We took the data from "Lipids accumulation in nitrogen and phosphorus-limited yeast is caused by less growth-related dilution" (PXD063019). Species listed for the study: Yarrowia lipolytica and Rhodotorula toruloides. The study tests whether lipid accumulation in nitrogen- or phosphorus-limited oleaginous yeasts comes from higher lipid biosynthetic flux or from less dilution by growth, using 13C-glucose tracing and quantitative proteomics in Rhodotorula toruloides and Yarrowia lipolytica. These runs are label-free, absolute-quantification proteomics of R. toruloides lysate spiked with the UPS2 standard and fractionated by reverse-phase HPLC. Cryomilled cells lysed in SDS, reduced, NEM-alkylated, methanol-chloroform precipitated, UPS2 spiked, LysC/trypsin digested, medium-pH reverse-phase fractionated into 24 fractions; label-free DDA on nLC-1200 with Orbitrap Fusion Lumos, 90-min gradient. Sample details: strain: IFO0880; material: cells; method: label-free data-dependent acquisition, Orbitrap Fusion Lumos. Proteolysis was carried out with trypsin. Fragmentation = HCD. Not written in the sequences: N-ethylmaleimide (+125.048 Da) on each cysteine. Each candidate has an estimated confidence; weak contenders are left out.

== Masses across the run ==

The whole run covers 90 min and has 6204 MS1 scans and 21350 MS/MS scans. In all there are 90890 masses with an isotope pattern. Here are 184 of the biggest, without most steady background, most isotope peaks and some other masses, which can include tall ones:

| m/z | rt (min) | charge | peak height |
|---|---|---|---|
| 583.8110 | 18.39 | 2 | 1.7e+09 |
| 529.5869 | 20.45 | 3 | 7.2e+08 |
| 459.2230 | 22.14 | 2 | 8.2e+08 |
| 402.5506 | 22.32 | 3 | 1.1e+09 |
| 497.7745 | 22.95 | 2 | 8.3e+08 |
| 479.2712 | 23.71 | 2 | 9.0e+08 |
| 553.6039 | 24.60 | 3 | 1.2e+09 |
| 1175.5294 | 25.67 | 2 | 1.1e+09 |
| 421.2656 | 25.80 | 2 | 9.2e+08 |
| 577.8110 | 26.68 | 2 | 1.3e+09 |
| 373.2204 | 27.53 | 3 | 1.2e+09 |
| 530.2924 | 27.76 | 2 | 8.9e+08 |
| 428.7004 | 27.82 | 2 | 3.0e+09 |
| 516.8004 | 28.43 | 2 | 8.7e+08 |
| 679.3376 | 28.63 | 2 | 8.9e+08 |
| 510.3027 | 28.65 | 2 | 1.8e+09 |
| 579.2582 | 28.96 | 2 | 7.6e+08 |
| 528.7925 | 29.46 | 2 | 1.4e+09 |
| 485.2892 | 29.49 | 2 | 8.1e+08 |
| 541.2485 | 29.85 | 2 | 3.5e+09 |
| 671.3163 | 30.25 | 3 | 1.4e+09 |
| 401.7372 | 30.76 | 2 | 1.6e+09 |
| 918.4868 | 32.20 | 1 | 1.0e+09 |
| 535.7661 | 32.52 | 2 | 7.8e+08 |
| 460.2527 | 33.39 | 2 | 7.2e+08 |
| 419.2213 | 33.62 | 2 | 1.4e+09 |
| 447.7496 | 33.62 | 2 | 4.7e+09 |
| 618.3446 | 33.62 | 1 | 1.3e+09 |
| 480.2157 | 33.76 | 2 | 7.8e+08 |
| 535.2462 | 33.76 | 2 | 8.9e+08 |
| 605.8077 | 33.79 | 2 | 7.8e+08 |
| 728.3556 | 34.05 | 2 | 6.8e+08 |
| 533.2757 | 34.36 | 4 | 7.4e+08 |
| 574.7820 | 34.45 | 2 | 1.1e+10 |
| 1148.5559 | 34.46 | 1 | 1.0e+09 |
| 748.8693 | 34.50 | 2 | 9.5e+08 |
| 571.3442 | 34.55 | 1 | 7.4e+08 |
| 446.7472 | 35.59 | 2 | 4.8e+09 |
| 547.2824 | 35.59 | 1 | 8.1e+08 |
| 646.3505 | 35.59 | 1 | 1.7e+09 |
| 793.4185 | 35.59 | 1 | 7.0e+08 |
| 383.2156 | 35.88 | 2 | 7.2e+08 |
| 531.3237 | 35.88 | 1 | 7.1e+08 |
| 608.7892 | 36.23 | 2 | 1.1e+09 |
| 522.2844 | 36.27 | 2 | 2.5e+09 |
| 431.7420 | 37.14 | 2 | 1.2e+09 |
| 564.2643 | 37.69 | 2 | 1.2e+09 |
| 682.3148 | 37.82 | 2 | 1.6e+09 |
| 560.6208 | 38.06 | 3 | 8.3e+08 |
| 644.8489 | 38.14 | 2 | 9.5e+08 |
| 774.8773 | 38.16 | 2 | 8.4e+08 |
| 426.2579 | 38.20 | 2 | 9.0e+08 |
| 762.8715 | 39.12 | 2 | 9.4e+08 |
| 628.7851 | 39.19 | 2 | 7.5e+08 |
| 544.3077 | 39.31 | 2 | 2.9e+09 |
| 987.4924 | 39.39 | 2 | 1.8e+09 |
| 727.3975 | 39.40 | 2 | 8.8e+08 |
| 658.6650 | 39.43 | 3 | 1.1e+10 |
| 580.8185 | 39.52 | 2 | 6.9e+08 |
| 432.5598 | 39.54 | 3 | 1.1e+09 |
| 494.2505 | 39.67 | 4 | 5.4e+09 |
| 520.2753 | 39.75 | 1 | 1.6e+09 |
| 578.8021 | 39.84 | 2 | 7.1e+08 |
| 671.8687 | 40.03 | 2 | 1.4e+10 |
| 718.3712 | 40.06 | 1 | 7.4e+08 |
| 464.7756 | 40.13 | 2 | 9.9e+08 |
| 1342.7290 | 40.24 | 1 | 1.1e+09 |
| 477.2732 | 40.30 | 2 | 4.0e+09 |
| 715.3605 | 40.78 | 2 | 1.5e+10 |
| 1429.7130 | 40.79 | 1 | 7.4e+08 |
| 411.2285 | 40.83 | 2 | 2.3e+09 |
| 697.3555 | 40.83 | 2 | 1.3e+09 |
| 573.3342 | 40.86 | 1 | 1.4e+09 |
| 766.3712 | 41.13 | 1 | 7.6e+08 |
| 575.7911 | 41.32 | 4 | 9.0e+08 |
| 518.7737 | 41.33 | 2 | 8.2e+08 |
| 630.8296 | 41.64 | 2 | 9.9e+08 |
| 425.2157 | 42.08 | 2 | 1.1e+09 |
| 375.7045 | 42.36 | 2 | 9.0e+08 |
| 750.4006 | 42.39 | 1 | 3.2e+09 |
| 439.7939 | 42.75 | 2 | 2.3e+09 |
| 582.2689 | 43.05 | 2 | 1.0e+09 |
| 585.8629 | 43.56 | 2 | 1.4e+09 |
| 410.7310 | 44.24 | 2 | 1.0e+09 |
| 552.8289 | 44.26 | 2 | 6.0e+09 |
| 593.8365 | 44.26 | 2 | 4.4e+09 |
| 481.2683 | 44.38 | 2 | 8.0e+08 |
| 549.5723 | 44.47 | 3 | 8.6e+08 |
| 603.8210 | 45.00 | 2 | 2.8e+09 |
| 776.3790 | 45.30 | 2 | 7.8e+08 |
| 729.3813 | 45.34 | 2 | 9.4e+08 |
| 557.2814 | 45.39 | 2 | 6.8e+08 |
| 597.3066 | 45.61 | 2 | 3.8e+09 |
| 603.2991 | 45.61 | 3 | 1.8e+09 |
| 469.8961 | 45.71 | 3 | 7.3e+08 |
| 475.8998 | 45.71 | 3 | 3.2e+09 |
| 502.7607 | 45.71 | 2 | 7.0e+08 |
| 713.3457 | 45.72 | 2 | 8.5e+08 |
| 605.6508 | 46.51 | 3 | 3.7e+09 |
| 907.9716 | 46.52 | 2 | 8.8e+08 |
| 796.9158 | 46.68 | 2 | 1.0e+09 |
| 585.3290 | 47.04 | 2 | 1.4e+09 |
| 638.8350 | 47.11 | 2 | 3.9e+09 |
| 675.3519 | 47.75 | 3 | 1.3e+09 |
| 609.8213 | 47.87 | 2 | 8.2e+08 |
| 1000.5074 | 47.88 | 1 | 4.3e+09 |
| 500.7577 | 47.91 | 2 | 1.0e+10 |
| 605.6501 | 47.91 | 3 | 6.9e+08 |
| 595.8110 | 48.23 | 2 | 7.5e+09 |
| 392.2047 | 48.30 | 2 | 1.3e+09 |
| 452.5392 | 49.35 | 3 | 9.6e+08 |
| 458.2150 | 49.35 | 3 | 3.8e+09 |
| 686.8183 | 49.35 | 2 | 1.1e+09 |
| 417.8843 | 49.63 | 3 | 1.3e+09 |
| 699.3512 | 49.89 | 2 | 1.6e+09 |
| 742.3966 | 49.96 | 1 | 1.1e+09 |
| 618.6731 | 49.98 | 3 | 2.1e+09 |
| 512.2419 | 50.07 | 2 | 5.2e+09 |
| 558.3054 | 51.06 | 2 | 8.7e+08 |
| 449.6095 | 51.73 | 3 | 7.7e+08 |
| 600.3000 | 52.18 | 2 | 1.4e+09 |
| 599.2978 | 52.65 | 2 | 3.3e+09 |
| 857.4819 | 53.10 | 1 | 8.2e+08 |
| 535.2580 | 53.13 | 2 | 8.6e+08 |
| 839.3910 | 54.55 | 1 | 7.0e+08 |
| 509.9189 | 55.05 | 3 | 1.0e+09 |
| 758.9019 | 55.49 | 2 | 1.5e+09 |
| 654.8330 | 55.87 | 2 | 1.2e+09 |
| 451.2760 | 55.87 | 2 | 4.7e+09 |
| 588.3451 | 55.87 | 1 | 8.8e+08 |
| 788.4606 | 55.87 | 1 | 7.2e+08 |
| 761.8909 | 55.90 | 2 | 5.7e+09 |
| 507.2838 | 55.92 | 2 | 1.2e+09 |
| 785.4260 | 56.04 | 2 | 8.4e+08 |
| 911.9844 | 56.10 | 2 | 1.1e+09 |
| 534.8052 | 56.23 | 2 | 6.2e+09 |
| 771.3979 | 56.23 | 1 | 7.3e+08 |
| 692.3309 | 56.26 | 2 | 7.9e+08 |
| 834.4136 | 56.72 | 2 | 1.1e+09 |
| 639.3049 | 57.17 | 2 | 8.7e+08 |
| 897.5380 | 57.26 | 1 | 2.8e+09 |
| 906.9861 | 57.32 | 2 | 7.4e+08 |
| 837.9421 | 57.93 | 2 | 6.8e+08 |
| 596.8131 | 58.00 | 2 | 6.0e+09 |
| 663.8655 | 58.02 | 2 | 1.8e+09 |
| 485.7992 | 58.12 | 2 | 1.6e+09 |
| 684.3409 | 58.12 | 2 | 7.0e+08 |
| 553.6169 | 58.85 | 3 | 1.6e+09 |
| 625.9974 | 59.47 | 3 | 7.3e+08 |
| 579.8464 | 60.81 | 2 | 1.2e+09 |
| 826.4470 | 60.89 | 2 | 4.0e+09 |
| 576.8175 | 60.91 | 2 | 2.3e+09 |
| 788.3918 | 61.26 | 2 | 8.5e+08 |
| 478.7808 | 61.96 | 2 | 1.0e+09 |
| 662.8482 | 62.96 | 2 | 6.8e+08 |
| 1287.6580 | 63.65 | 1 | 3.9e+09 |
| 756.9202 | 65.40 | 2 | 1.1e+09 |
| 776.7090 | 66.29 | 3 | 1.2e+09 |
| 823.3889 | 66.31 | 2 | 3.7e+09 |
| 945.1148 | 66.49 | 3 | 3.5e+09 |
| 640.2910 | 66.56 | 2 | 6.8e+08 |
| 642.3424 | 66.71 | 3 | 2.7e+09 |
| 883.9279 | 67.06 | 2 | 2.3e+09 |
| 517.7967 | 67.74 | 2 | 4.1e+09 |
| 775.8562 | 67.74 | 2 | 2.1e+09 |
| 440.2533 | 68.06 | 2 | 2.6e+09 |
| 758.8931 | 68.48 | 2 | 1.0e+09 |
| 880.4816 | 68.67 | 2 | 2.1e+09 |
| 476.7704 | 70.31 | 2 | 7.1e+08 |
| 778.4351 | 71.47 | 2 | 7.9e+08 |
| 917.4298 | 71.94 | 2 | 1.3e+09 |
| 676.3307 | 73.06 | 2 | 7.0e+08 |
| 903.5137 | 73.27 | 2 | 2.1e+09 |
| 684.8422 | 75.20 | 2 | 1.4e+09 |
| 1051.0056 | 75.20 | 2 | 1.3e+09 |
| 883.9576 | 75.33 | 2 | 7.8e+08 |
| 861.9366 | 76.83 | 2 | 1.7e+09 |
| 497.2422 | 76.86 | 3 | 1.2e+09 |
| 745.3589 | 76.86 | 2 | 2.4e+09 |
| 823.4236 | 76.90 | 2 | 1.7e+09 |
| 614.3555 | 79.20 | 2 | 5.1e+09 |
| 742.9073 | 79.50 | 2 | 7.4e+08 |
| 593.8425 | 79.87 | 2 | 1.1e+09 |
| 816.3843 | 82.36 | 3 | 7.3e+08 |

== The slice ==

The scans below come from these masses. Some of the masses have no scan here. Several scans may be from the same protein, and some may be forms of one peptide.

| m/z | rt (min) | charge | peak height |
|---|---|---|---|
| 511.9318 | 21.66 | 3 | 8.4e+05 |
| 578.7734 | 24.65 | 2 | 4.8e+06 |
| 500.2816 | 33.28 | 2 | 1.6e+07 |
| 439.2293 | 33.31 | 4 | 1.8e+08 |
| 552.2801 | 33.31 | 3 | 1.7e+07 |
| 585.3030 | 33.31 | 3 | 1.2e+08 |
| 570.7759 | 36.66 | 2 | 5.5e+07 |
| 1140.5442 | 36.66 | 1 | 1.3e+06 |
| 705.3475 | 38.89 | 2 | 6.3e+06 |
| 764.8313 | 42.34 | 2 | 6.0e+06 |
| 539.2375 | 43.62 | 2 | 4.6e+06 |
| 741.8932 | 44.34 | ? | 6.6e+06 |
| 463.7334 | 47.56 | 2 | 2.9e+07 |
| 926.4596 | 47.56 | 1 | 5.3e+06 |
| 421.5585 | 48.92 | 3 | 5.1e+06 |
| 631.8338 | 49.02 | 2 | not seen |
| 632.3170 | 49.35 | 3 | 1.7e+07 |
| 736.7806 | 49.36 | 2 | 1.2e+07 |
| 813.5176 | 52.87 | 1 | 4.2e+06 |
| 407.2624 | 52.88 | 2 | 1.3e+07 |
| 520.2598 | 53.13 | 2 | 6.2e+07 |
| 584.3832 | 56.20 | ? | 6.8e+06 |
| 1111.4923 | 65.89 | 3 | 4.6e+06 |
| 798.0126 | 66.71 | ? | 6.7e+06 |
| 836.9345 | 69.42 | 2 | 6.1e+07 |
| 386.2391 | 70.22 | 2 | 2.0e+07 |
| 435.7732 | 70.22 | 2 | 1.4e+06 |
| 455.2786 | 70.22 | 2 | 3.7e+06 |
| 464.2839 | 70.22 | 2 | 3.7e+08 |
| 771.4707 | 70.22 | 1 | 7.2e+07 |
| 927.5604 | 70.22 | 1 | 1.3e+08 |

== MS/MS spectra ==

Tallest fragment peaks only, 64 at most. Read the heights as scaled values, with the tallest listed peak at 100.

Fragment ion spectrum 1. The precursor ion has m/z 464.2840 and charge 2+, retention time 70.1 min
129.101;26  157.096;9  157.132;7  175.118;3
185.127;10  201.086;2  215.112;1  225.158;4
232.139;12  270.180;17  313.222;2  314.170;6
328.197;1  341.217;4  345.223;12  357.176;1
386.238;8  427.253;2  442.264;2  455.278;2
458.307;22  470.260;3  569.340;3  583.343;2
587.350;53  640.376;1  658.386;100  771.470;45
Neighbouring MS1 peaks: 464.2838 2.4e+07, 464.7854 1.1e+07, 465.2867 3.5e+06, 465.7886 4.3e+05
Putative peptide: GVIAELLGR (99%)
Fragment ions:
y1 175.118
y2 232.139
y3 345.223
y4 458.307
y5 587.350
y6 658.386
y7 771.470
y7++ 386.238
b2 157.096
b3 270.180
b4 341.217
b5 470.260
b6 583.343
y2-NH3 215.112
y3-NH3 328.197
y5-H2O 569.340
y6-H2O 640.376
a2 129.101
a4 313.222
a5 442.264
precursor-H2O++ 455.278
IA-CO internal 157.132
IA internal 185.127
AE internal 201.086
IAE internal 314.170
IAEL internal 427.253

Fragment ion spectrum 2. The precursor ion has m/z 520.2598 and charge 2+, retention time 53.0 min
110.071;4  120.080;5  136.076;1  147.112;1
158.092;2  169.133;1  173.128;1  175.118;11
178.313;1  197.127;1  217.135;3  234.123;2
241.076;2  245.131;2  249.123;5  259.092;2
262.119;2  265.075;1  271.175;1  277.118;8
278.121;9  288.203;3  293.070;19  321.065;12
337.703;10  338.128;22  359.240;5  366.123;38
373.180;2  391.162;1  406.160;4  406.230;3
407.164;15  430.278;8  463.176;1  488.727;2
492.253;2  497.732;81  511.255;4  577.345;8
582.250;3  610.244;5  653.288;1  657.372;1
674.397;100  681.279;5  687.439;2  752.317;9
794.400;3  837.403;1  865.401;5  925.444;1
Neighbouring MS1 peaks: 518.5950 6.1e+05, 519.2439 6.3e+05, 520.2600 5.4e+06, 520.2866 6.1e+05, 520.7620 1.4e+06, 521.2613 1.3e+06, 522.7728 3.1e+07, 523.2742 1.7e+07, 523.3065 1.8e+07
Putative peptide: CHPFAALR (99%)
Fragment ions:
y1 175.118
y2 288.203
y3 359.240
y4 430.278
y5 577.345
y6 674.397
y6++ 337.703
y7++ 406.230
b2 366.123
b3 463.176
b4 610.244
b5 681.279
b6 752.317
b7 865.401
y1-NH3 158.092
y2-NH3 271.175
y6-NH3 657.372
a2 338.128
a4 582.250
a5 653.288
a7 837.403
precursor-H2O++ 511.255
immonium H 110.071
immonium F 120.080

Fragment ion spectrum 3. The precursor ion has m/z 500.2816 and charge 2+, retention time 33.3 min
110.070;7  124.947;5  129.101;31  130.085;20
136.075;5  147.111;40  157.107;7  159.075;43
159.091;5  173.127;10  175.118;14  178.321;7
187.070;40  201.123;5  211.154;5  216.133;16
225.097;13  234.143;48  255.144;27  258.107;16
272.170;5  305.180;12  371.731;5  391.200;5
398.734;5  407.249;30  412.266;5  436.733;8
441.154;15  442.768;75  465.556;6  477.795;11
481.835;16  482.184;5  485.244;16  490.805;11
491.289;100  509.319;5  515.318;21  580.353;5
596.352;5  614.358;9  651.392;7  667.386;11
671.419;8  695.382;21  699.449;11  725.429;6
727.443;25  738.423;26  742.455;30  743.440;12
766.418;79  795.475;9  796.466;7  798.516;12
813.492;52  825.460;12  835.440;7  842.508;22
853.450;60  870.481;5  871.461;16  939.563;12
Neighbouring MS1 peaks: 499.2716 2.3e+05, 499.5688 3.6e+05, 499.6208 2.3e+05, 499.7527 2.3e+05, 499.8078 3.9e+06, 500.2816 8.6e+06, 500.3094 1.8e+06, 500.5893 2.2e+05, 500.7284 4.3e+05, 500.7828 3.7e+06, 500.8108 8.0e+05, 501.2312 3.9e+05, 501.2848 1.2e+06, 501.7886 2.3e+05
Putative peptide: DAAARPLASK (99%)
Fragment ions:
y1 147.111
y2 234.143
y3 305.180
y5 515.318
y6 671.419
y7 742.455
y7++ 371.731
y8 813.492
y8++ 407.249
y9++ 442.768
b2 187.070
b3 258.107
b5 485.244
b7 695.382
b8 766.418
b9 853.450
y1-H2O 129.101
y1-NH3 130.085
y2-H2O 216.133
y7-NH3 725.429
y8-H2O 795.475
y8-NH3 796.466
y8-NH3++ 398.734
b9-H2O 835.440
a2 159.075
a7 667.386
a8 738.423
a9 825.460

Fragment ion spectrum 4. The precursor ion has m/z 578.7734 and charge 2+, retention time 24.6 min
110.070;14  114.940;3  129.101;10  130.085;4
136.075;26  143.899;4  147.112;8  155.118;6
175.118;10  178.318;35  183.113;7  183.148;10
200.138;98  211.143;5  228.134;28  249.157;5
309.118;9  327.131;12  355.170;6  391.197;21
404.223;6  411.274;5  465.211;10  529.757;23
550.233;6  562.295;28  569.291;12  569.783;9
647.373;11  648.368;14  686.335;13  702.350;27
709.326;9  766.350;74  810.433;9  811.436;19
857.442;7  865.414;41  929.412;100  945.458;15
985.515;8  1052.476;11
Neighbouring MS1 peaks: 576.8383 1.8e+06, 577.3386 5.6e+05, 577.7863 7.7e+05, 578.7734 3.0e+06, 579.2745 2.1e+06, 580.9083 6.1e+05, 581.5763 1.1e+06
Putative peptide: NLYGM(ox)GTSAAR (99%)
Fragment ions:
y1 175.118
y4 404.223
y6 562.295
y7 709.326
y7++ 355.170
y8 766.350
y9 929.412
y9++ 465.211
b2 228.134
b3 391.197
y8-CH4SO 702.350
y9-CH4SO 865.414
a2 200.138
immonium Y 136.075

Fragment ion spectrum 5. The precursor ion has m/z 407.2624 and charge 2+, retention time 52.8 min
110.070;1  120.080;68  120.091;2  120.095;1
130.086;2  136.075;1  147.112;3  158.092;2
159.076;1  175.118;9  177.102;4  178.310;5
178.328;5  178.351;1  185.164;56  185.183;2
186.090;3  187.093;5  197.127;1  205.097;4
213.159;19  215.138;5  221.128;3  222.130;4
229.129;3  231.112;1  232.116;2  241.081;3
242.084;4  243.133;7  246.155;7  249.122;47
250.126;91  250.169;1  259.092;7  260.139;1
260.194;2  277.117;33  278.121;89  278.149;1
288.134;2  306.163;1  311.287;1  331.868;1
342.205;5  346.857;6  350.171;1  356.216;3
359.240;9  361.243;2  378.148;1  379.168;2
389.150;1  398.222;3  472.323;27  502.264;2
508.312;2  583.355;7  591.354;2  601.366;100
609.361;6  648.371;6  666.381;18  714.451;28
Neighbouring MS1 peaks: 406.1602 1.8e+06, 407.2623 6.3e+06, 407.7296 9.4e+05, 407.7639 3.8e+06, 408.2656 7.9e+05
Putative peptide: VLELIAR (95%)
Fragment ions:
y1 175.118
y2 246.155
y3 359.240
y4 472.323
y5 601.366
y6 714.451
b2 213.159
b3 342.205
y1-NH3 158.092
y2-NH3 229.129
y5-H2O 583.355
a2 185.164
LEL internal 356.216
Probably mixed in: FGTFTLK, charge 2, m/z 407.23; its peaks: y1 147.112, b2 205.097, y3 361.243, y4 508.312, y5 609.361, y6 666.381

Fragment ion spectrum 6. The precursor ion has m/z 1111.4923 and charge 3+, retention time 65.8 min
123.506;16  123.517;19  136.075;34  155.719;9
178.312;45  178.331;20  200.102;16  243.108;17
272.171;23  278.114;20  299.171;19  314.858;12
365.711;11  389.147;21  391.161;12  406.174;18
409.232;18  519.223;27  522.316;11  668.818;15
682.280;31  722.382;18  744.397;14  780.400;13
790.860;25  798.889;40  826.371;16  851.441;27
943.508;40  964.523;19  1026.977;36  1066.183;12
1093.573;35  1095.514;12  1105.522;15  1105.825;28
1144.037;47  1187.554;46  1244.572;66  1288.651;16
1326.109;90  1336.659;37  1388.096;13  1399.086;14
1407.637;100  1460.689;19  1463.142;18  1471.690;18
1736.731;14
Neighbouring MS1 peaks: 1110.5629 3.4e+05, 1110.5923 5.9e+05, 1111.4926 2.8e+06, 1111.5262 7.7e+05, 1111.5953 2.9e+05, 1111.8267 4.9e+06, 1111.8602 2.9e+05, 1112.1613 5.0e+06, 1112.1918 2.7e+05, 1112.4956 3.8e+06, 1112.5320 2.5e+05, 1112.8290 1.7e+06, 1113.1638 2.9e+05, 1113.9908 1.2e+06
Putative peptide: (ac)-AYNQYYNSPHPGGMNPYGGEELAEEIHPR (99%)
Fragment ions:
y2 272.171
y3 409.232
y4 522.316
y6 780.400
y7 851.441
y8 964.523
y9 1093.573
y12 1336.659
y14++ 798.889
y19++ 1026.977
y20++ 1095.514
y21++ 1144.037
y22++ 1187.554
y23++ 1244.572
y24++ 1326.109
y25++ 1407.637
y26++ 1471.690
b3 391.161
b4 519.223
b5 682.280
b15 1736.731
y26-NH3++ 1463.142
precursor-NH3+++ 1105.825
NQ internal 243.108
YN internal 278.114
YNQ internal 406.174
immonium Y 136.075

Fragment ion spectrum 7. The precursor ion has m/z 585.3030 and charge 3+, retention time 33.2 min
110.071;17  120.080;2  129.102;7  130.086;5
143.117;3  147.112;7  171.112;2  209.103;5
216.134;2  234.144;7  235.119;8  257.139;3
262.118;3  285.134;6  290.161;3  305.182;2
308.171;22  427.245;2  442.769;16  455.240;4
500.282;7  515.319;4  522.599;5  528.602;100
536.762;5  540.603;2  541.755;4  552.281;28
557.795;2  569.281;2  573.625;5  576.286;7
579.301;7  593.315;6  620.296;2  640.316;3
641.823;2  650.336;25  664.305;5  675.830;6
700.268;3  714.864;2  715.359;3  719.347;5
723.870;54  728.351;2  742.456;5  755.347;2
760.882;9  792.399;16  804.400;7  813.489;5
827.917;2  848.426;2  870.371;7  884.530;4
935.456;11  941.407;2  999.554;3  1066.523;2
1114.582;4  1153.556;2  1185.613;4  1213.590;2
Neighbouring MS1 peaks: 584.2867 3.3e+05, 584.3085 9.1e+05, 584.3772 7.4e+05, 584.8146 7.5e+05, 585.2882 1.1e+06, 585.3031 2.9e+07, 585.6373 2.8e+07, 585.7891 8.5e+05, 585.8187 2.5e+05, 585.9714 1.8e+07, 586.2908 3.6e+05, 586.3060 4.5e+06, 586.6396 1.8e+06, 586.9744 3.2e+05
Against scan 3, this peptide measures about 754.34 Da heavier. The peaks in common include scan 3's y1, y2, y3, y5, y7, y8 and y9++. Shifted by that mass: that scan's b2 to 941.407 (b9 here).
Putative peptide: VAHFNADDAAARPLASK (99%)
Fragment ions:
y1 147.112
y2 234.144
y3 305.182
y5 515.319
y7 742.456
y8 813.489
y9 884.530
y9++ 442.769
y10 999.554
y10++ 500.282
y11 1114.582
y11++ 557.795
y12 1185.613
y12++ 593.315
y13++ 650.336
y14++ 723.870
y15++ 792.399
y15+++ 528.602
y16++ 827.917
y16+++ 552.281
b2 171.112
b3 308.171
b4 455.240
b5 569.281
b6 640.316
b7 755.347
b8 870.371
b9 941.407
b12++ 620.296
b15++ 760.882
b16++ 804.400
y1-H2O 129.102
y1-NH3 130.086
y2-H2O 216.134
y13-NH3++ 641.823
y14-H2O++ 714.864
y14-NH3++ 715.359
b3-H2O 290.161
a2 143.117
a4 427.245
precursor-H2O+++ 579.301
AH internal 209.103
HF-CO internal 257.139
FN internal 262.118
HF internal 285.134
immonium H 110.071
immonium F 120.080

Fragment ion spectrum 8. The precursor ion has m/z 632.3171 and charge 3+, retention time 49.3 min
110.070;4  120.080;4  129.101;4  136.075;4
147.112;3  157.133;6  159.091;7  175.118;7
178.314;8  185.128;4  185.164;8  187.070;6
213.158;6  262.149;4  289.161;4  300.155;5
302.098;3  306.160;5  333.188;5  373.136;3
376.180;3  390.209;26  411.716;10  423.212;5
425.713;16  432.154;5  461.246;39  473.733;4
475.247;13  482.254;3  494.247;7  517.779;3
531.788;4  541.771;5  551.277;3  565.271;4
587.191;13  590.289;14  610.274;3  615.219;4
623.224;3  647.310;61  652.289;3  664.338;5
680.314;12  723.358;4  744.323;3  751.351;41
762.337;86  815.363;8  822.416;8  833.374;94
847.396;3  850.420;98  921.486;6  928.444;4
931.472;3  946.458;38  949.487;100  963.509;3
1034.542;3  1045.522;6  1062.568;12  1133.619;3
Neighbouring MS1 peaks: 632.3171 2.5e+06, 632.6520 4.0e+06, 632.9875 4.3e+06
Putative peptide: VWHAGEAVVIADGEAGASR (99%)
Fragment ions:
y1 175.118
y2 262.149
y3 333.188
y4 390.209
y5 461.246
y6 590.289
y7 647.310
y8 762.337
y9 833.374
y10 946.458
y10++ 473.733
y11 1045.522
b3 423.212
b4 494.247
b5 551.277
b6 680.314
b7 751.351
b7++ 376.180
b8 850.420
b8++ 425.713
b9 949.487
b9++ 475.247
b10 1062.568
b10++ 531.788
y8-H2O 744.323
y9-H2O 815.363
y10-H2O 928.444
b9-H2O 931.472
a7 723.358
IA-CO internal 157.133
IA internal 185.128
VI-CO internal 185.164
GE internal 187.070
VI internal 213.158
EAV internal 300.155
DGE internal 302.098
ADGE internal 373.136
immonium H 110.070
immonium W 159.091

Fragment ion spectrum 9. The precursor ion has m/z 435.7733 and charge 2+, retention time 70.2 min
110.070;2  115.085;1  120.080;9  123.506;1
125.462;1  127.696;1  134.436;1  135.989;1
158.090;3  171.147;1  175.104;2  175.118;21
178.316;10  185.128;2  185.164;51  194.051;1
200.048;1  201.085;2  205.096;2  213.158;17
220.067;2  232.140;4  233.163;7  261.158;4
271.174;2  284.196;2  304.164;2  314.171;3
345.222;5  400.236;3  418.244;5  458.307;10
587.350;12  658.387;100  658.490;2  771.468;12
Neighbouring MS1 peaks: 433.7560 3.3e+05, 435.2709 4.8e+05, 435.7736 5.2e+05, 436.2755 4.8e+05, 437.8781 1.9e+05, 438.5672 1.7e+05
Relative to scan 1, this peptide measures about 57.02 Da lighter. The two peak together, so the shorter may have broken off the longer in the ion source. Shared peaks include scan 1's y1, y2, y3, y4, y5, y6 and y7. Shifted by that mass: scan 1's b3 to 213.158 (b2 here), b4 to 284.196 (b3 here).
Putative peptide: VIAELLGR (99%)
Fragment ions:
y1 175.118
y2 232.140
y3 345.222
y4 458.307
y5 587.350
y6 658.387
y7 771.468
b2 213.158
b3 284.196
y1-NH3 158.090
a2 185.164
IA internal 185.128
AE internal 201.085
IAE internal 314.171

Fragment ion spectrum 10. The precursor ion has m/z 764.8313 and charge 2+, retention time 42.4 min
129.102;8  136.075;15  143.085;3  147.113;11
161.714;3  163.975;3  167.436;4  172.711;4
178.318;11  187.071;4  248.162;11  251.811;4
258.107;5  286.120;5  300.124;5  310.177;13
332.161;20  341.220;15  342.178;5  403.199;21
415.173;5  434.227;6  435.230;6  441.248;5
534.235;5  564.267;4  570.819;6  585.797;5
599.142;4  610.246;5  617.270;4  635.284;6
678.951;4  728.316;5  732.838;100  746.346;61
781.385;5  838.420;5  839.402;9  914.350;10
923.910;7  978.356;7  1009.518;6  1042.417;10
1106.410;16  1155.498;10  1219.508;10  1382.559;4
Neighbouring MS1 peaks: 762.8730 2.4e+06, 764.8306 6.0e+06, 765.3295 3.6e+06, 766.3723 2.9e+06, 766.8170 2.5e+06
Putative peptide: RMEM(ox)ACDQLYK (45%) or RM(ox)EMACDQLYK (45%)
Fragment ions, assuming the first:
y1 147.113
y2 310.177
b7 978.356
b8 1106.410
b9 1219.508
b9++ 610.246
b10 1382.559
y1-H2O 129.102
b7-CH4SO 914.350
b8-CH4SO 1042.417
b9-CH4SO 1155.498
precursor-CH4SO++ 732.838
immonium Y 136.075

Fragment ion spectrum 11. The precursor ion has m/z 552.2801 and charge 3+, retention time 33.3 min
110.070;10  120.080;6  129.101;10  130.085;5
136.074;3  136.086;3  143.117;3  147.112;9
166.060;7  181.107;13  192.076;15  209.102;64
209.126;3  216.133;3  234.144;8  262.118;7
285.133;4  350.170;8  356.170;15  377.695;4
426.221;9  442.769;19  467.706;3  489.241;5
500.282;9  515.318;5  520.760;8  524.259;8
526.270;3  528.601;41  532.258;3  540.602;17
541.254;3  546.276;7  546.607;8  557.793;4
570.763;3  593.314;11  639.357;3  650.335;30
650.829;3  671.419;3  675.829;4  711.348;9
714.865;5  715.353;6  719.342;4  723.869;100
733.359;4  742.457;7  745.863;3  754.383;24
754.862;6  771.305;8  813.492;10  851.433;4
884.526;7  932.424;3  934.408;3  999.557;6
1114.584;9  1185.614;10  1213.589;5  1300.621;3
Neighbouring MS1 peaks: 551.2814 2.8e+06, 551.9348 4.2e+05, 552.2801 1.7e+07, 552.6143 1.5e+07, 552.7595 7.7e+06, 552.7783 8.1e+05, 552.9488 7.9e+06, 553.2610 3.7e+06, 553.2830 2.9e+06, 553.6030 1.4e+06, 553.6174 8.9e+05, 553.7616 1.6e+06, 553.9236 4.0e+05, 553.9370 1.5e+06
Compared with scan 7, this peptide measures about 99.07 Da lighter. The two peak together, so the shorter may have broken off the longer in the ion source. Shared peaks include scan 7's y10++, y11, y11++, y12, y12++, y13++, y14++ and y15+++. Moved by the same mass, divided by the ion's charge: that scan's b3 to 209.102 (b2 here), b4 to 356.170 (b3 here), b6 to 541.254 (b5 here), b8 to 771.305 (b7 here), b12++ to 570.763 (b11++ here).
Putative peptide: AHFNADDAAARPLASK (99%)
Fragment ions:
y1 147.112
y2 234.144
y5 515.318
y6 671.419
y7 742.457
y8 813.492
y9 884.526
y9++ 442.769
y10 999.557
y10++ 500.282
y11 1114.584
y11++ 557.793
y12 1185.614
y12++ 593.314
y13++ 650.335
y14++ 723.869
y15+++ 528.601
b2 209.102
b3 356.170
b5 541.254
b7 771.305
b11++ 570.763
b13++ 675.829
b14++ 711.348
b15++ 754.862
y1-H2O 129.101
y1-NH3 130.085
y2-H2O 216.133
y14-H2O++ 714.865
y14-NH3++ 715.353
b15-H2O++ 745.863
a2 181.107
precursor-H2O+++ 546.276
precursor-NH3+++ 546.607
FN internal 262.118
HF internal 285.133
immonium H 110.070
immonium F 120.080

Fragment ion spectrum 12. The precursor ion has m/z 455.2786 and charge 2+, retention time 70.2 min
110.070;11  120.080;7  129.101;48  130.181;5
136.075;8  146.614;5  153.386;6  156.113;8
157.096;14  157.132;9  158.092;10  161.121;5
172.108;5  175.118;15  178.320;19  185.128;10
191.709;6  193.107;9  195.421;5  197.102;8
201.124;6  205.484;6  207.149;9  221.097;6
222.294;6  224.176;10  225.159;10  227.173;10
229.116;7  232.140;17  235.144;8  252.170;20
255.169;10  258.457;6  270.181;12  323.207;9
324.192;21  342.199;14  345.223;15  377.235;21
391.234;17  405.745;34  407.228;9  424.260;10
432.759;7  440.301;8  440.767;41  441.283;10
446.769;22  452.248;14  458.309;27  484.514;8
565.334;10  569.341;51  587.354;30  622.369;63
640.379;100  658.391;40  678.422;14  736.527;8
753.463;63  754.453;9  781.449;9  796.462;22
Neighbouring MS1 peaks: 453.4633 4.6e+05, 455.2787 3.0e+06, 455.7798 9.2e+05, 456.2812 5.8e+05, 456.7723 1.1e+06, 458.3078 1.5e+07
Compared with scan 1, this peptide measures about 18.01 Da lighter. Recurring here: scan 1's b2, b3, y1, y2, y3 and y4. Shifted by that mass: scan 1's b5 to 452.248, b6 to 565.334, y5 to 569.341, y6 to 640.379, y7 to 753.463.
Putative peptide: GVIAE(-h2o)LLGR (85%)
Fragment ions:
y1 175.118
y2 232.140
y3 345.223
y4 458.309
y5 569.341
y6 640.379
y7 753.463
y7++ 377.235
b2 157.096
b3 270.181
b5 452.248
b6 565.334
b7 678.422
y1-NH3 158.092
y4-H2O 440.301
y4-NH3 441.283
y6-H2O 622.369
b3-H2O 252.170
b4-H2O 323.207
a2 129.101
precursor-NH3++ 446.769
IA-CO internal 157.132
IA internal 185.128
LL internal 227.173

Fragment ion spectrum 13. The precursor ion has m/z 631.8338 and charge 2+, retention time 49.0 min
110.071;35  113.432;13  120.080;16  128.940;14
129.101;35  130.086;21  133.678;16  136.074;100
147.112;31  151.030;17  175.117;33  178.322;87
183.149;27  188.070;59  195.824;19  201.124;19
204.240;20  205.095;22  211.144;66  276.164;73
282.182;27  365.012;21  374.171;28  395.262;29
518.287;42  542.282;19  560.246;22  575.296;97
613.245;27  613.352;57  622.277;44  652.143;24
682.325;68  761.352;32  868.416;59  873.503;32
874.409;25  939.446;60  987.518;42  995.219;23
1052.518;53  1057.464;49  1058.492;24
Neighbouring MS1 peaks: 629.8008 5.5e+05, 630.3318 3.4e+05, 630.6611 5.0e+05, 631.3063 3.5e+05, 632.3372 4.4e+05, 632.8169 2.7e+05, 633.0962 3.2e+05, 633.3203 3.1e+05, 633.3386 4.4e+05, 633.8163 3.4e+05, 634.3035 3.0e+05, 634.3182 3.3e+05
Putative peptide: LPLAWGPHDTR (99%)
Fragment ions:
y1 175.117
y2 276.164
y6 682.325
y7 868.416
y8 939.446
y9 1052.518
y10++ 575.296
b2 211.144
b4 395.262
b9 987.518
y3-NH3 374.171
a2 183.149
PLA internal 282.182
immonium H 110.071

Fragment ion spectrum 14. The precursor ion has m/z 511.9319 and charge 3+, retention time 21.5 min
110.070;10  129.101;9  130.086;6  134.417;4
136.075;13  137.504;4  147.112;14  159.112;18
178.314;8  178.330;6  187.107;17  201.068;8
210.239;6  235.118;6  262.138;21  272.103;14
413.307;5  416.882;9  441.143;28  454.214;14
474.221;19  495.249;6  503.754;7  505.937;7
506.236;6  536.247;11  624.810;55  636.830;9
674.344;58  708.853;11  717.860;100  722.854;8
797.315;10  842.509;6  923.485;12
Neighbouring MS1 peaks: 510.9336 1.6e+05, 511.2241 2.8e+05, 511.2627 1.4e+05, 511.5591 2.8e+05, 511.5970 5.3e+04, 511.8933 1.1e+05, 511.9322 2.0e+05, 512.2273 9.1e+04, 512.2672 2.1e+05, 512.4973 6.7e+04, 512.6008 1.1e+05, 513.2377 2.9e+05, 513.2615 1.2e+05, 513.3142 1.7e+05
Putative peptide: VSVGMHHAIKPDDK (99%)
Fragment ions:
y1 147.112
y2 262.138
y4 474.221
y8 923.485
y11++ 624.810
y12++ 674.344
y13++ 717.860
b2 187.107
b12++ 636.830
y1-H2O 129.101
y1-NH3 130.086
y13-H2O++ 708.853
a2 159.112
precursor-H2O+++ 505.937
immonium H 110.070

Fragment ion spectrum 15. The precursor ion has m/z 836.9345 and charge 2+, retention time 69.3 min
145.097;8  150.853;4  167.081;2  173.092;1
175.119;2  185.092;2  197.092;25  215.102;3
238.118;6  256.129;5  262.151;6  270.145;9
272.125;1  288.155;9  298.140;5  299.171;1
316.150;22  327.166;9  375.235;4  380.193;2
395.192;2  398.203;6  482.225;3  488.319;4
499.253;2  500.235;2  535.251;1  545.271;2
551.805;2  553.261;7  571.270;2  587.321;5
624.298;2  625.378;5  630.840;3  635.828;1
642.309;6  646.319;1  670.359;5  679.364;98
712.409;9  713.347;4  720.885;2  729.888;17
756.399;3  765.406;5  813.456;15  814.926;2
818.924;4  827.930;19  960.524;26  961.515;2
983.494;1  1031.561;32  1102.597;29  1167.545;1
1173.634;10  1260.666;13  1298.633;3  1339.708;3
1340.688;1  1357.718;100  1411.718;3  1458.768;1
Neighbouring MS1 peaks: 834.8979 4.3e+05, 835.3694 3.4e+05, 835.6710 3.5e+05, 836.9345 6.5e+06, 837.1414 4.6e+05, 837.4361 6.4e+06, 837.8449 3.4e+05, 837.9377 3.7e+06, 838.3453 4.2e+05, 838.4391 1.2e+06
Putative peptide: (ac)-TATPSAAAFTSHLISR (99%)
Fragment ions:
y1 175.119
y2 262.151
y3 375.235
y4 488.319
y5 625.378
y6 712.409
y7 813.456
y8 960.524
y9 1031.561
y10 1102.597
y10++ 551.805
y11 1173.634
y11++ 587.321
y12 1260.666
y12++ 630.840
y13 1357.718
y13++ 679.364
y14 1458.768
y14++ 729.888
y15++ 765.406
b2 215.102
b3 316.150
b5 500.235
b6 571.270
b7 642.309
b8 713.347
b13 1298.633
b14 1411.718
y13-H2O 1339.708
y13-NH3 1340.688
y13-H2O++ 670.359
y14-H2O++ 720.885
y15-H2O++ 756.399
b2-H2O 197.092
b3-H2O 298.140
b4-H2O 395.192
b5-H2O 482.225
b6-H2O 553.261
b7-H2O 624.298
b12-H2O 1167.545
a3 288.155
precursor-H2O++ 827.930
AT-CO internal 145.097
PS-H2O internal 167.081
AT internal 173.092
PS internal 185.092
PSA-H2O internal 238.118
PSA internal 256.129
ATP internal 270.145
PSAA internal 327.166
PSAAA internal 398.203
PSAAAF internal 545.271

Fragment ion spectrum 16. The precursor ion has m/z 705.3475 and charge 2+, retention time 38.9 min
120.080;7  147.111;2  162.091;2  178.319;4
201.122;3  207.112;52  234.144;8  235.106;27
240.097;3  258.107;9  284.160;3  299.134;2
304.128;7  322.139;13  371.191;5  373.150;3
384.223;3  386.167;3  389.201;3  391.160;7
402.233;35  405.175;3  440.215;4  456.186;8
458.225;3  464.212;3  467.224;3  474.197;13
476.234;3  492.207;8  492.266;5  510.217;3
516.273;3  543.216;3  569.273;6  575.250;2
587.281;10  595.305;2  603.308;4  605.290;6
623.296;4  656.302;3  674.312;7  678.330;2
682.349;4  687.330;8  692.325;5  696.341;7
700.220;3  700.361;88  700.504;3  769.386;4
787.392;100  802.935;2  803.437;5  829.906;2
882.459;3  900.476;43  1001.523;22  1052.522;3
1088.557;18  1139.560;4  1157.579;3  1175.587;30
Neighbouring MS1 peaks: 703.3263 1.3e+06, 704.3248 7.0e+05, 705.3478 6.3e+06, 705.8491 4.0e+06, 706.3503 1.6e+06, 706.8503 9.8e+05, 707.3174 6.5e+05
Putative peptide: SFSSTLSPSNPASK (99%)
Fragment ions:
y1 147.111
y2 234.144
y4 402.233
y5 516.273
y6 603.308
y7 700.361
y8 787.392
y9 900.476
y10 1001.523
y11 1088.557
y12 1175.587
b2 235.106
b3 322.139
b5 510.217
b6 623.296
y4-H2O 384.223
y7-H2O 682.349
y8-H2O 769.386
y9-H2O 882.459
y12-H2O 1157.579
b3-H2O 304.128
b4-H2O 391.160
b5-H2O 492.207
b6-H2O 605.290
b7-H2O 692.325
a2 207.112
a6 595.305
precursor-H2O++ 696.341
LS internal 201.122
PSN internal 299.134
SPSN internal 386.167
SSTL internal 389.201
PSNPA internal 467.224
immonium F 120.080

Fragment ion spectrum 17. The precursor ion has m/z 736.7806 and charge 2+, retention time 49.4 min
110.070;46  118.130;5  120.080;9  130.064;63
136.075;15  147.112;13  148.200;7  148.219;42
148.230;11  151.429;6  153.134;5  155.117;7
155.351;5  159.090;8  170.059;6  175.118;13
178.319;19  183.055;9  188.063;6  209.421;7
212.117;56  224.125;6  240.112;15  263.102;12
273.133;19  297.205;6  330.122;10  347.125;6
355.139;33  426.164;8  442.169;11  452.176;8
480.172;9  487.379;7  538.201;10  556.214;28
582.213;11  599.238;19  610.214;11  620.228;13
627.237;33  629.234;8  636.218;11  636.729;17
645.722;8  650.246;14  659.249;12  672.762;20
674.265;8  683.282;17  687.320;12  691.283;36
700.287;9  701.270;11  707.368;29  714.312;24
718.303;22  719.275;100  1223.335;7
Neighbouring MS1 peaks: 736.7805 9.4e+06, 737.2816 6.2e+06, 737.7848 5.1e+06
Putative peptide: no reliable match

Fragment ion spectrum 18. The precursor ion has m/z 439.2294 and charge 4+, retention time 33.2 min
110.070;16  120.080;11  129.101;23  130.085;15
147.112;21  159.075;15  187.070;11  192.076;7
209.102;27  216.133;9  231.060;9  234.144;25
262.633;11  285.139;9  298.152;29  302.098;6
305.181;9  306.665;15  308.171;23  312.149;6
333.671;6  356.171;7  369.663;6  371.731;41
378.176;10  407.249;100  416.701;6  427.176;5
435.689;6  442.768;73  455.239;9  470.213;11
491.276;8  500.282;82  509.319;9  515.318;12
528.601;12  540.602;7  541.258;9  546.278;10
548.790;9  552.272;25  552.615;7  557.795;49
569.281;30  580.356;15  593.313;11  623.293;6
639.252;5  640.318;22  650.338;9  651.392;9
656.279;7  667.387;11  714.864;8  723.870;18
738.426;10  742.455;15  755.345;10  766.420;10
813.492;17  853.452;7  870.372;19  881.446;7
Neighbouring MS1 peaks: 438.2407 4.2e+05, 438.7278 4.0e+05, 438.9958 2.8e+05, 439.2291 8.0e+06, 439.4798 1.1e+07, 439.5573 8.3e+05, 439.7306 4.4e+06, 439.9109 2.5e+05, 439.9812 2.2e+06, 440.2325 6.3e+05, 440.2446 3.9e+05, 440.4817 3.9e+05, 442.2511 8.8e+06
Same neutral mass as scan 7, at another charge and at about the same time. The peaks in common include scan 7's y8, y9++, y10++, y11++, y12++, y13++, y14++ and y15+++.
Putative peptide: VAHFNADDAAARPLASK (99%)
Fragment ions:
y1 147.112
y2 234.144
y3 305.181
y5 515.318
y7 742.455
y7++ 371.731
y8 813.492
y8++ 407.249
y9++ 442.768
y10++ 500.282
y11++ 557.795
y12++ 593.313
y13++ 650.338
y14++ 723.870
y15+++ 528.601
b3 308.171
b4 455.239
b5 569.281
b6 640.318
b7 755.345
b7++ 378.176
b8 870.372
b8++ 435.689
y1-H2O 129.101
y1-NH3 130.085
y2-H2O 216.133
y10-H2O++ 491.276
y11-H2O++ 548.790
y14-H2O++ 714.864
b6-NH3 623.293
b6-NH3++ 312.149
b7-NH3++ 369.663
b8-NH3++ 427.176
AS internal 159.075
AD internal 187.070
AH internal 209.102
DD internal 231.060
ADD internal 302.098
AHF internal 356.171
AHFN internal 470.213
immonium H 110.070
immonium F 120.080

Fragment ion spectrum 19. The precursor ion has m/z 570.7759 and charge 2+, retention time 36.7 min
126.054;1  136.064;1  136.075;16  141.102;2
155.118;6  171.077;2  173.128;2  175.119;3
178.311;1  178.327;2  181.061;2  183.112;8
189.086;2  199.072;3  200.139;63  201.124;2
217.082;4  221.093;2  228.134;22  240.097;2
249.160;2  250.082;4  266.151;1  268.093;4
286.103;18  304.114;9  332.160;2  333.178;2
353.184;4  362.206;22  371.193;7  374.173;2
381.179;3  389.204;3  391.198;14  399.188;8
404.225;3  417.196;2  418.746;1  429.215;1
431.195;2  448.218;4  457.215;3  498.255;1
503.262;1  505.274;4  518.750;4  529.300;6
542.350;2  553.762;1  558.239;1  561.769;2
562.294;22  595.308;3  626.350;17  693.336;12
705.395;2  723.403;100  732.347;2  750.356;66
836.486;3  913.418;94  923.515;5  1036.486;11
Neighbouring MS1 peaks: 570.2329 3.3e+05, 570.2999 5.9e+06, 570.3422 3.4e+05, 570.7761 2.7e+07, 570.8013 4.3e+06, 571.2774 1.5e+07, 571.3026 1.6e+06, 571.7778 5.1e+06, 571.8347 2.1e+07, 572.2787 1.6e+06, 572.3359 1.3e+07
Relative to scan 4, the neutral mass is about 16.00 Da lighter. Recurring here: that scan's b2, b3, y1, y4 and y6. Shifted by that mass, divided by the ion's charge: scan 4's y7 to 693.336, y8 to 750.356, y9 to 913.418, y9++ to 457.215.
Putative peptide: NLYGMGTSAAR (99%)
Fragment ions:
y1 175.119
y4 404.225
y5 505.274
y6 562.294
y7 693.336
y8 750.356
y9 913.418
y9++ 457.215
b2 228.134
b3 391.198
b4 448.218
y8-H2O 732.347
b3-NH3 374.173
b4-NH3 431.195
a2 200.139
precursor-H2O++ 561.769
TS-H2O internal 171.077
TS internal 189.086
YG internal 221.093
immonium Y 136.075

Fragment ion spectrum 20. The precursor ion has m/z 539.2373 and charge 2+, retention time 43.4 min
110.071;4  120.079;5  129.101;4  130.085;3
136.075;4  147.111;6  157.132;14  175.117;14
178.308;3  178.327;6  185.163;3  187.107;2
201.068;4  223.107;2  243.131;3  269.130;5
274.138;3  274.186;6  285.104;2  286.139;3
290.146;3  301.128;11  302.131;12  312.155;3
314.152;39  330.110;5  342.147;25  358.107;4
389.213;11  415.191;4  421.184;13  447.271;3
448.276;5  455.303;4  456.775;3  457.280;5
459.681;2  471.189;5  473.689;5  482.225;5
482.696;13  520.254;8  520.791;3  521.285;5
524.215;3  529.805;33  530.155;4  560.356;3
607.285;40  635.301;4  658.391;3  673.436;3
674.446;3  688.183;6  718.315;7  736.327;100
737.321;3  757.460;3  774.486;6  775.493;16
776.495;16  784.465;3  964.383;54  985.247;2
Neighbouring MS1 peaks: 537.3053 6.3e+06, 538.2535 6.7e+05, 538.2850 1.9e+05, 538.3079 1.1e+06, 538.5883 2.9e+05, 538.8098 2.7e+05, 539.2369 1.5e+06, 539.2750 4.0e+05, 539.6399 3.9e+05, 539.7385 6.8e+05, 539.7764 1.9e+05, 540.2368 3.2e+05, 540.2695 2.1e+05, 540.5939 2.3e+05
Putative peptide: LCESVMDR (99%)
Fragment ions:
y1 175.117
y2 290.146
y3 421.184
y4 520.254
y5 607.285
y6 736.327
y7 964.383
y7++ 482.696
b2 342.147
b3 471.189
y6-H2O 718.315
y7-H2O++ 473.689
a2 314.152
SV internal 187.107
CE-CO internal 330.110
CE internal 358.107

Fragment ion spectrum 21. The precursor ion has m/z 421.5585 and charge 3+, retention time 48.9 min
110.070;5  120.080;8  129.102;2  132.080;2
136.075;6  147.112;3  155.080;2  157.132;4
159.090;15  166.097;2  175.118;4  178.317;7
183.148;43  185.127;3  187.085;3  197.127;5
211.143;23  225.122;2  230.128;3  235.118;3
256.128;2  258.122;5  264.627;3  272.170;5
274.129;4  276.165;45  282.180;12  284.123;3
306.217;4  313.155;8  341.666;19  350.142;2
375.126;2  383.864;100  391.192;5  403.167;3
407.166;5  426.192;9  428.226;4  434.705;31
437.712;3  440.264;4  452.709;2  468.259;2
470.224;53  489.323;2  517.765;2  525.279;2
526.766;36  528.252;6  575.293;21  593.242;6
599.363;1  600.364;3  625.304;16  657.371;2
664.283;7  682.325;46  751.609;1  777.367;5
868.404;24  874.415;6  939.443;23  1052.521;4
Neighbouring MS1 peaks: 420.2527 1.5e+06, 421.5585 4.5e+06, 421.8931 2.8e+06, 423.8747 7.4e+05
Same neutral mass as scan 13, in a different charge state and at about the same time. Shared peaks include that scan's b2, y1, y2, y6, y7, y8, y9 and y10++.
Putative peptide: LPLAWGPHDTR (99%)
Fragment ions:
y1 175.118
y2 276.165
y3 391.192
y4 528.252
y4++ 264.627
y5 625.304
y5++ 313.155
y6 682.325
y6++ 341.666
y7 868.404
y7++ 434.705
y8 939.443
y8++ 470.224
y9 1052.521
y9++ 526.766
y10++ 575.293
y10+++ 383.864
b2 211.143
y7-NH3++ 426.192
y9-H2O++ 517.765
b3-H2O 306.217
a2 183.148
GP internal 155.080
LA-CO internal 157.132
LA internal 185.127
AW-CO internal 230.128
PH internal 235.118
AW internal 258.122
PLA internal 282.180
GPHD internal 407.166
LAWG internal 428.226
PLAW internal 468.259
PLAWG internal 525.279
immonium H 110.070
immonium W 159.090

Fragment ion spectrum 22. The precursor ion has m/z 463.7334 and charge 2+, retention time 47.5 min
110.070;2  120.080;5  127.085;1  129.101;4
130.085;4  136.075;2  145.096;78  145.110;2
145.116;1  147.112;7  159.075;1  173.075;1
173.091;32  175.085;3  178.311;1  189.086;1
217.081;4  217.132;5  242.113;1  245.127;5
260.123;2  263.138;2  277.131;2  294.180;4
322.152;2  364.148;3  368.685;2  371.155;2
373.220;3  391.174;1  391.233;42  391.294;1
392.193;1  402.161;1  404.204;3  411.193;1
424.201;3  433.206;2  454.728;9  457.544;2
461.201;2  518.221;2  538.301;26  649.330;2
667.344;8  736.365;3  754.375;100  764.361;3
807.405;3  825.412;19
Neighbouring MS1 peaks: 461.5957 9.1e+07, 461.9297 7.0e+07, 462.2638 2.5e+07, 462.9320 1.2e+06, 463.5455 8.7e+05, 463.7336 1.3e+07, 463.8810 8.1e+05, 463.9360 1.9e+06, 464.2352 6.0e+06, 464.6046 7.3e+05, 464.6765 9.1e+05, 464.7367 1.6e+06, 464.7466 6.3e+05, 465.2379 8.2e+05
Putative peptide: TASEFPFK (99%)
Fragment ions:
y1 147.112
y2 294.180
y3 391.233
y4 538.301
y5 667.344
y6 754.375
y7 825.412
b2 173.091
b3 260.123
y1-H2O 129.101
y1-NH3 130.085
y3-H2O 373.220
y5-H2O 649.330
y6-H2O 736.365
y6-H2O++ 368.685
y7-H2O 807.405
y7-H2O++ 404.204
b3-H2O 242.113
b4-H2O 371.155
b5-H2O 518.221
a2 145.096
precursor-H2O++ 454.728
AS internal 159.075
SE-CO internal 189.086
SE internal 217.081
FP-CO internal 217.132
FP internal 245.127
SEF internal 364.148
FPF internal 392.193
SEFP internal 461.201
immonium F 120.080

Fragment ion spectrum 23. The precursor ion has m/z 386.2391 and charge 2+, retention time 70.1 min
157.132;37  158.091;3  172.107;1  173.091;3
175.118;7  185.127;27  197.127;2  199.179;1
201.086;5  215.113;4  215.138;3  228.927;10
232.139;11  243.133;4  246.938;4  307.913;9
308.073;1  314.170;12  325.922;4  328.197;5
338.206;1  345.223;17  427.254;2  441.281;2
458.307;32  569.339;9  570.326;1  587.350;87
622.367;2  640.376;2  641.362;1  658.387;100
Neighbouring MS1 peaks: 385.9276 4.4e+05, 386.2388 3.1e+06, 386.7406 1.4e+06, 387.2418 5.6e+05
Against scan 9, the neutral mass is about 99.07 Da lighter. Shared peaks include that scan's y1, y2, y3, y4, y5 and y6. Shifted by that mass: scan 9's b3 to 185.127 (b2 here).
Putative peptide: IAELLGR (95%)
Fragment ions:
y1 175.118
y2 232.139
y3 345.223
y4 458.307
y5 587.350
y6 658.387
b2 185.127
b3 314.170
b4 427.254
y1-NH3 158.091
y2-NH3 215.113
y3-NH3 328.197
y4-NH3 441.281
y5-H2O 569.339
y5-NH3 570.326
y6-H2O 640.376
y6-NH3 641.362
a2 157.132
AE-CO internal 173.091
AE internal 201.086
EL-CO internal 215.138
EL internal 243.133

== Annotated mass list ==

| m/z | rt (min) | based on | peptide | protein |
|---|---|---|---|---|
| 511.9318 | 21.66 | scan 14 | VSVGMHHAIKPDDK | Pyruvate dehydrogenase E1 component subunit alpha (A0A061BKJ2) |
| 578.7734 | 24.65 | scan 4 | NLYGM(ox)GTSAAR | Pyruvate dehydrogenase E1 component subunit alpha (A0A061BKJ2) |
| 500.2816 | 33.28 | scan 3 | DAAARPLASK | Uncharacterized protein (A0A511KLZ5) |
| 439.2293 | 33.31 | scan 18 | VAHFNADDAAARPLASK | Uncharacterized protein (A0A511KLZ5) |
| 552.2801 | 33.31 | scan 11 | AHFNADDAAARPLASK | Uncharacterized protein (A0A511KLZ5) |
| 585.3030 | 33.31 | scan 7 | VAHFNADDAAARPLASK | Uncharacterized protein (A0A511KLZ5) |
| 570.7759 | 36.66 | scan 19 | NLYGMGTSAAR | Pyruvate dehydrogenase E1 component subunit alpha (A0A061BKJ2) |
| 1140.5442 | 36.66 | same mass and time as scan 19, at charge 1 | NLYGMGTSAAR | Pyruvate dehydrogenase E1 component subunit alpha (A0A061BKJ2) |
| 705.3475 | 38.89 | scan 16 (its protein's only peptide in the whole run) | SFSSTLSPSNPASK | BY PROTMAP: gi|472585803|gb|EMS23345.1| inosine/uridine-preferring nucleoside hydrolase [Rhodosporidium toruloides NP11] gi|647395803|emb|CDR37513.1| RHTO0S02e15830g1_1 [Rhodosporidium toruloides] (A0A0K3CDE1) (rests on one peptide) |
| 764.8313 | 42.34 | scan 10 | RMEM(ox)ACDQLYK (site uncertain) | Pyruvate dehydrogenase E1 component subunit alpha (A0A061BKJ2) |
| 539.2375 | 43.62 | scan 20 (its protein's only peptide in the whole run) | LCESVMDR | Uncharacterized protein (A0A2S9ZWF9) (rests on one peptide) |
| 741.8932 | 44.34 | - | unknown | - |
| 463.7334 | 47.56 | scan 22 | TASEFPFK | BY PROTMAP: gi|647403223|emb|CDR49365.1| RHTO0S26e00276g1_1 [Rhodosporidium toruloides] (A0A0K3C9R7) |
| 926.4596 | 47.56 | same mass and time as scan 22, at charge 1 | TASEFPFK | BY PROTMAP: gi|647403223|emb|CDR49365.1| RHTO0S26e00276g1_1 [Rhodosporidium toruloides] (A0A0K3C9R7) |
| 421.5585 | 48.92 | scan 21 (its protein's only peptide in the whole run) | LPLAWGPHDTR | Glutamine synthetase (A0A511KBE8) (rests on one peptide) |
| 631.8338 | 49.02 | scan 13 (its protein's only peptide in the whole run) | LPLAWGPHDTR | Glutamine synthetase (A0A511KBE8) (rests on one peptide) |
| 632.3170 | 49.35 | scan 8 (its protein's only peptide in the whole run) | VWHAGEAVVIADGEAGASR | FolC protein (A0A2S9ZYT4) (rests on one peptide) |
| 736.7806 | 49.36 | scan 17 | unknown | - |
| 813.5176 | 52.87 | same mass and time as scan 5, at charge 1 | VLELIAR | BY PROTMAP: gi|647403223|emb|CDR49365.1| RHTO0S26e00276g1_1 [Rhodosporidium toruloides] (A0A0K3C9R7) |
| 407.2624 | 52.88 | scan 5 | VLELIAR | BY PROTMAP: gi|647403223|emb|CDR49365.1| RHTO0S26e00276g1_1 [Rhodosporidium toruloides] (A0A0K3C9R7) |
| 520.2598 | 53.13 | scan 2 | CHPFAALR | Pyruvate dehydrogenase E1 component subunit alpha (A0A061BKJ2) |
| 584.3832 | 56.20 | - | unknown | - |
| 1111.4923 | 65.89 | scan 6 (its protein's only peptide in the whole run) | (ac)-AYNQYYNSPHPGGMNPYGGEELAEEIHPR | Uncharacterized protein (A0A2T0A1J0) (rests on one peptide) |
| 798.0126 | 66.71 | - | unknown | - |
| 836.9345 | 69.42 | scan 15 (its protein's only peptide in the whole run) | (ac)-TATPSAAAFTSHLISR | SH3 domain-containing protein (A0A2S9ZXI8) (rests on one peptide) |
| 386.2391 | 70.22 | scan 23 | IAELLGR | Pyruvate dehydrogenase E1 component subunit alpha (A0A061BKJ2) |
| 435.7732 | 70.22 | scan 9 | VIAELLGR | Pyruvate dehydrogenase E1 component subunit alpha (A0A061BKJ2) |
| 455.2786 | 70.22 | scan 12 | GVIAE(-h2o)LLGR | Pyruvate dehydrogenase E1 component subunit alpha (A0A061BKJ2) |
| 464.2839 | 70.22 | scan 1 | GVIAELLGR | Pyruvate dehydrogenase E1 component subunit alpha (A0A061BKJ2) |
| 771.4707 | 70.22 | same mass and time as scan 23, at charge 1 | IAELLGR | Pyruvate dehydrogenase E1 component subunit alpha (A0A061BKJ2) |
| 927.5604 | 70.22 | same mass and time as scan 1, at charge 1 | GVIAELLGR | Pyruvate dehydrogenase E1 component subunit alpha (A0A061BKJ2) |

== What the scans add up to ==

- Scans 1, 2, 4, 9, 10, 12, 14, 19 and 23: 7 peptides of Pyruvate dehydrogenase E1 component subunit alpha (RHTO0S_18e00540g, A0A061BKJ2). These scans cover residues 82-92, 109-122, 129-136, 142-150 and 236-246 of its 429 residues.
- Scans 3, 7, 11 and 18: 3 peptides of Uncharacterized protein (Rt10032_c14g5374, A0A511KLZ5). These scans cover residues 77-93 of its 916 residues.
- Scans 5 and 22: 2 peptides of BY PROTMAP: gi|647403223|emb|CDR49365.1| RHTO0S26e00276g1_1 [Rhodosporidium toruloides] (FGENESH: predicted gene_4.141, A0A0K3C9R7). These scans cover residues 220-227 and 665-671 of its 880 residues.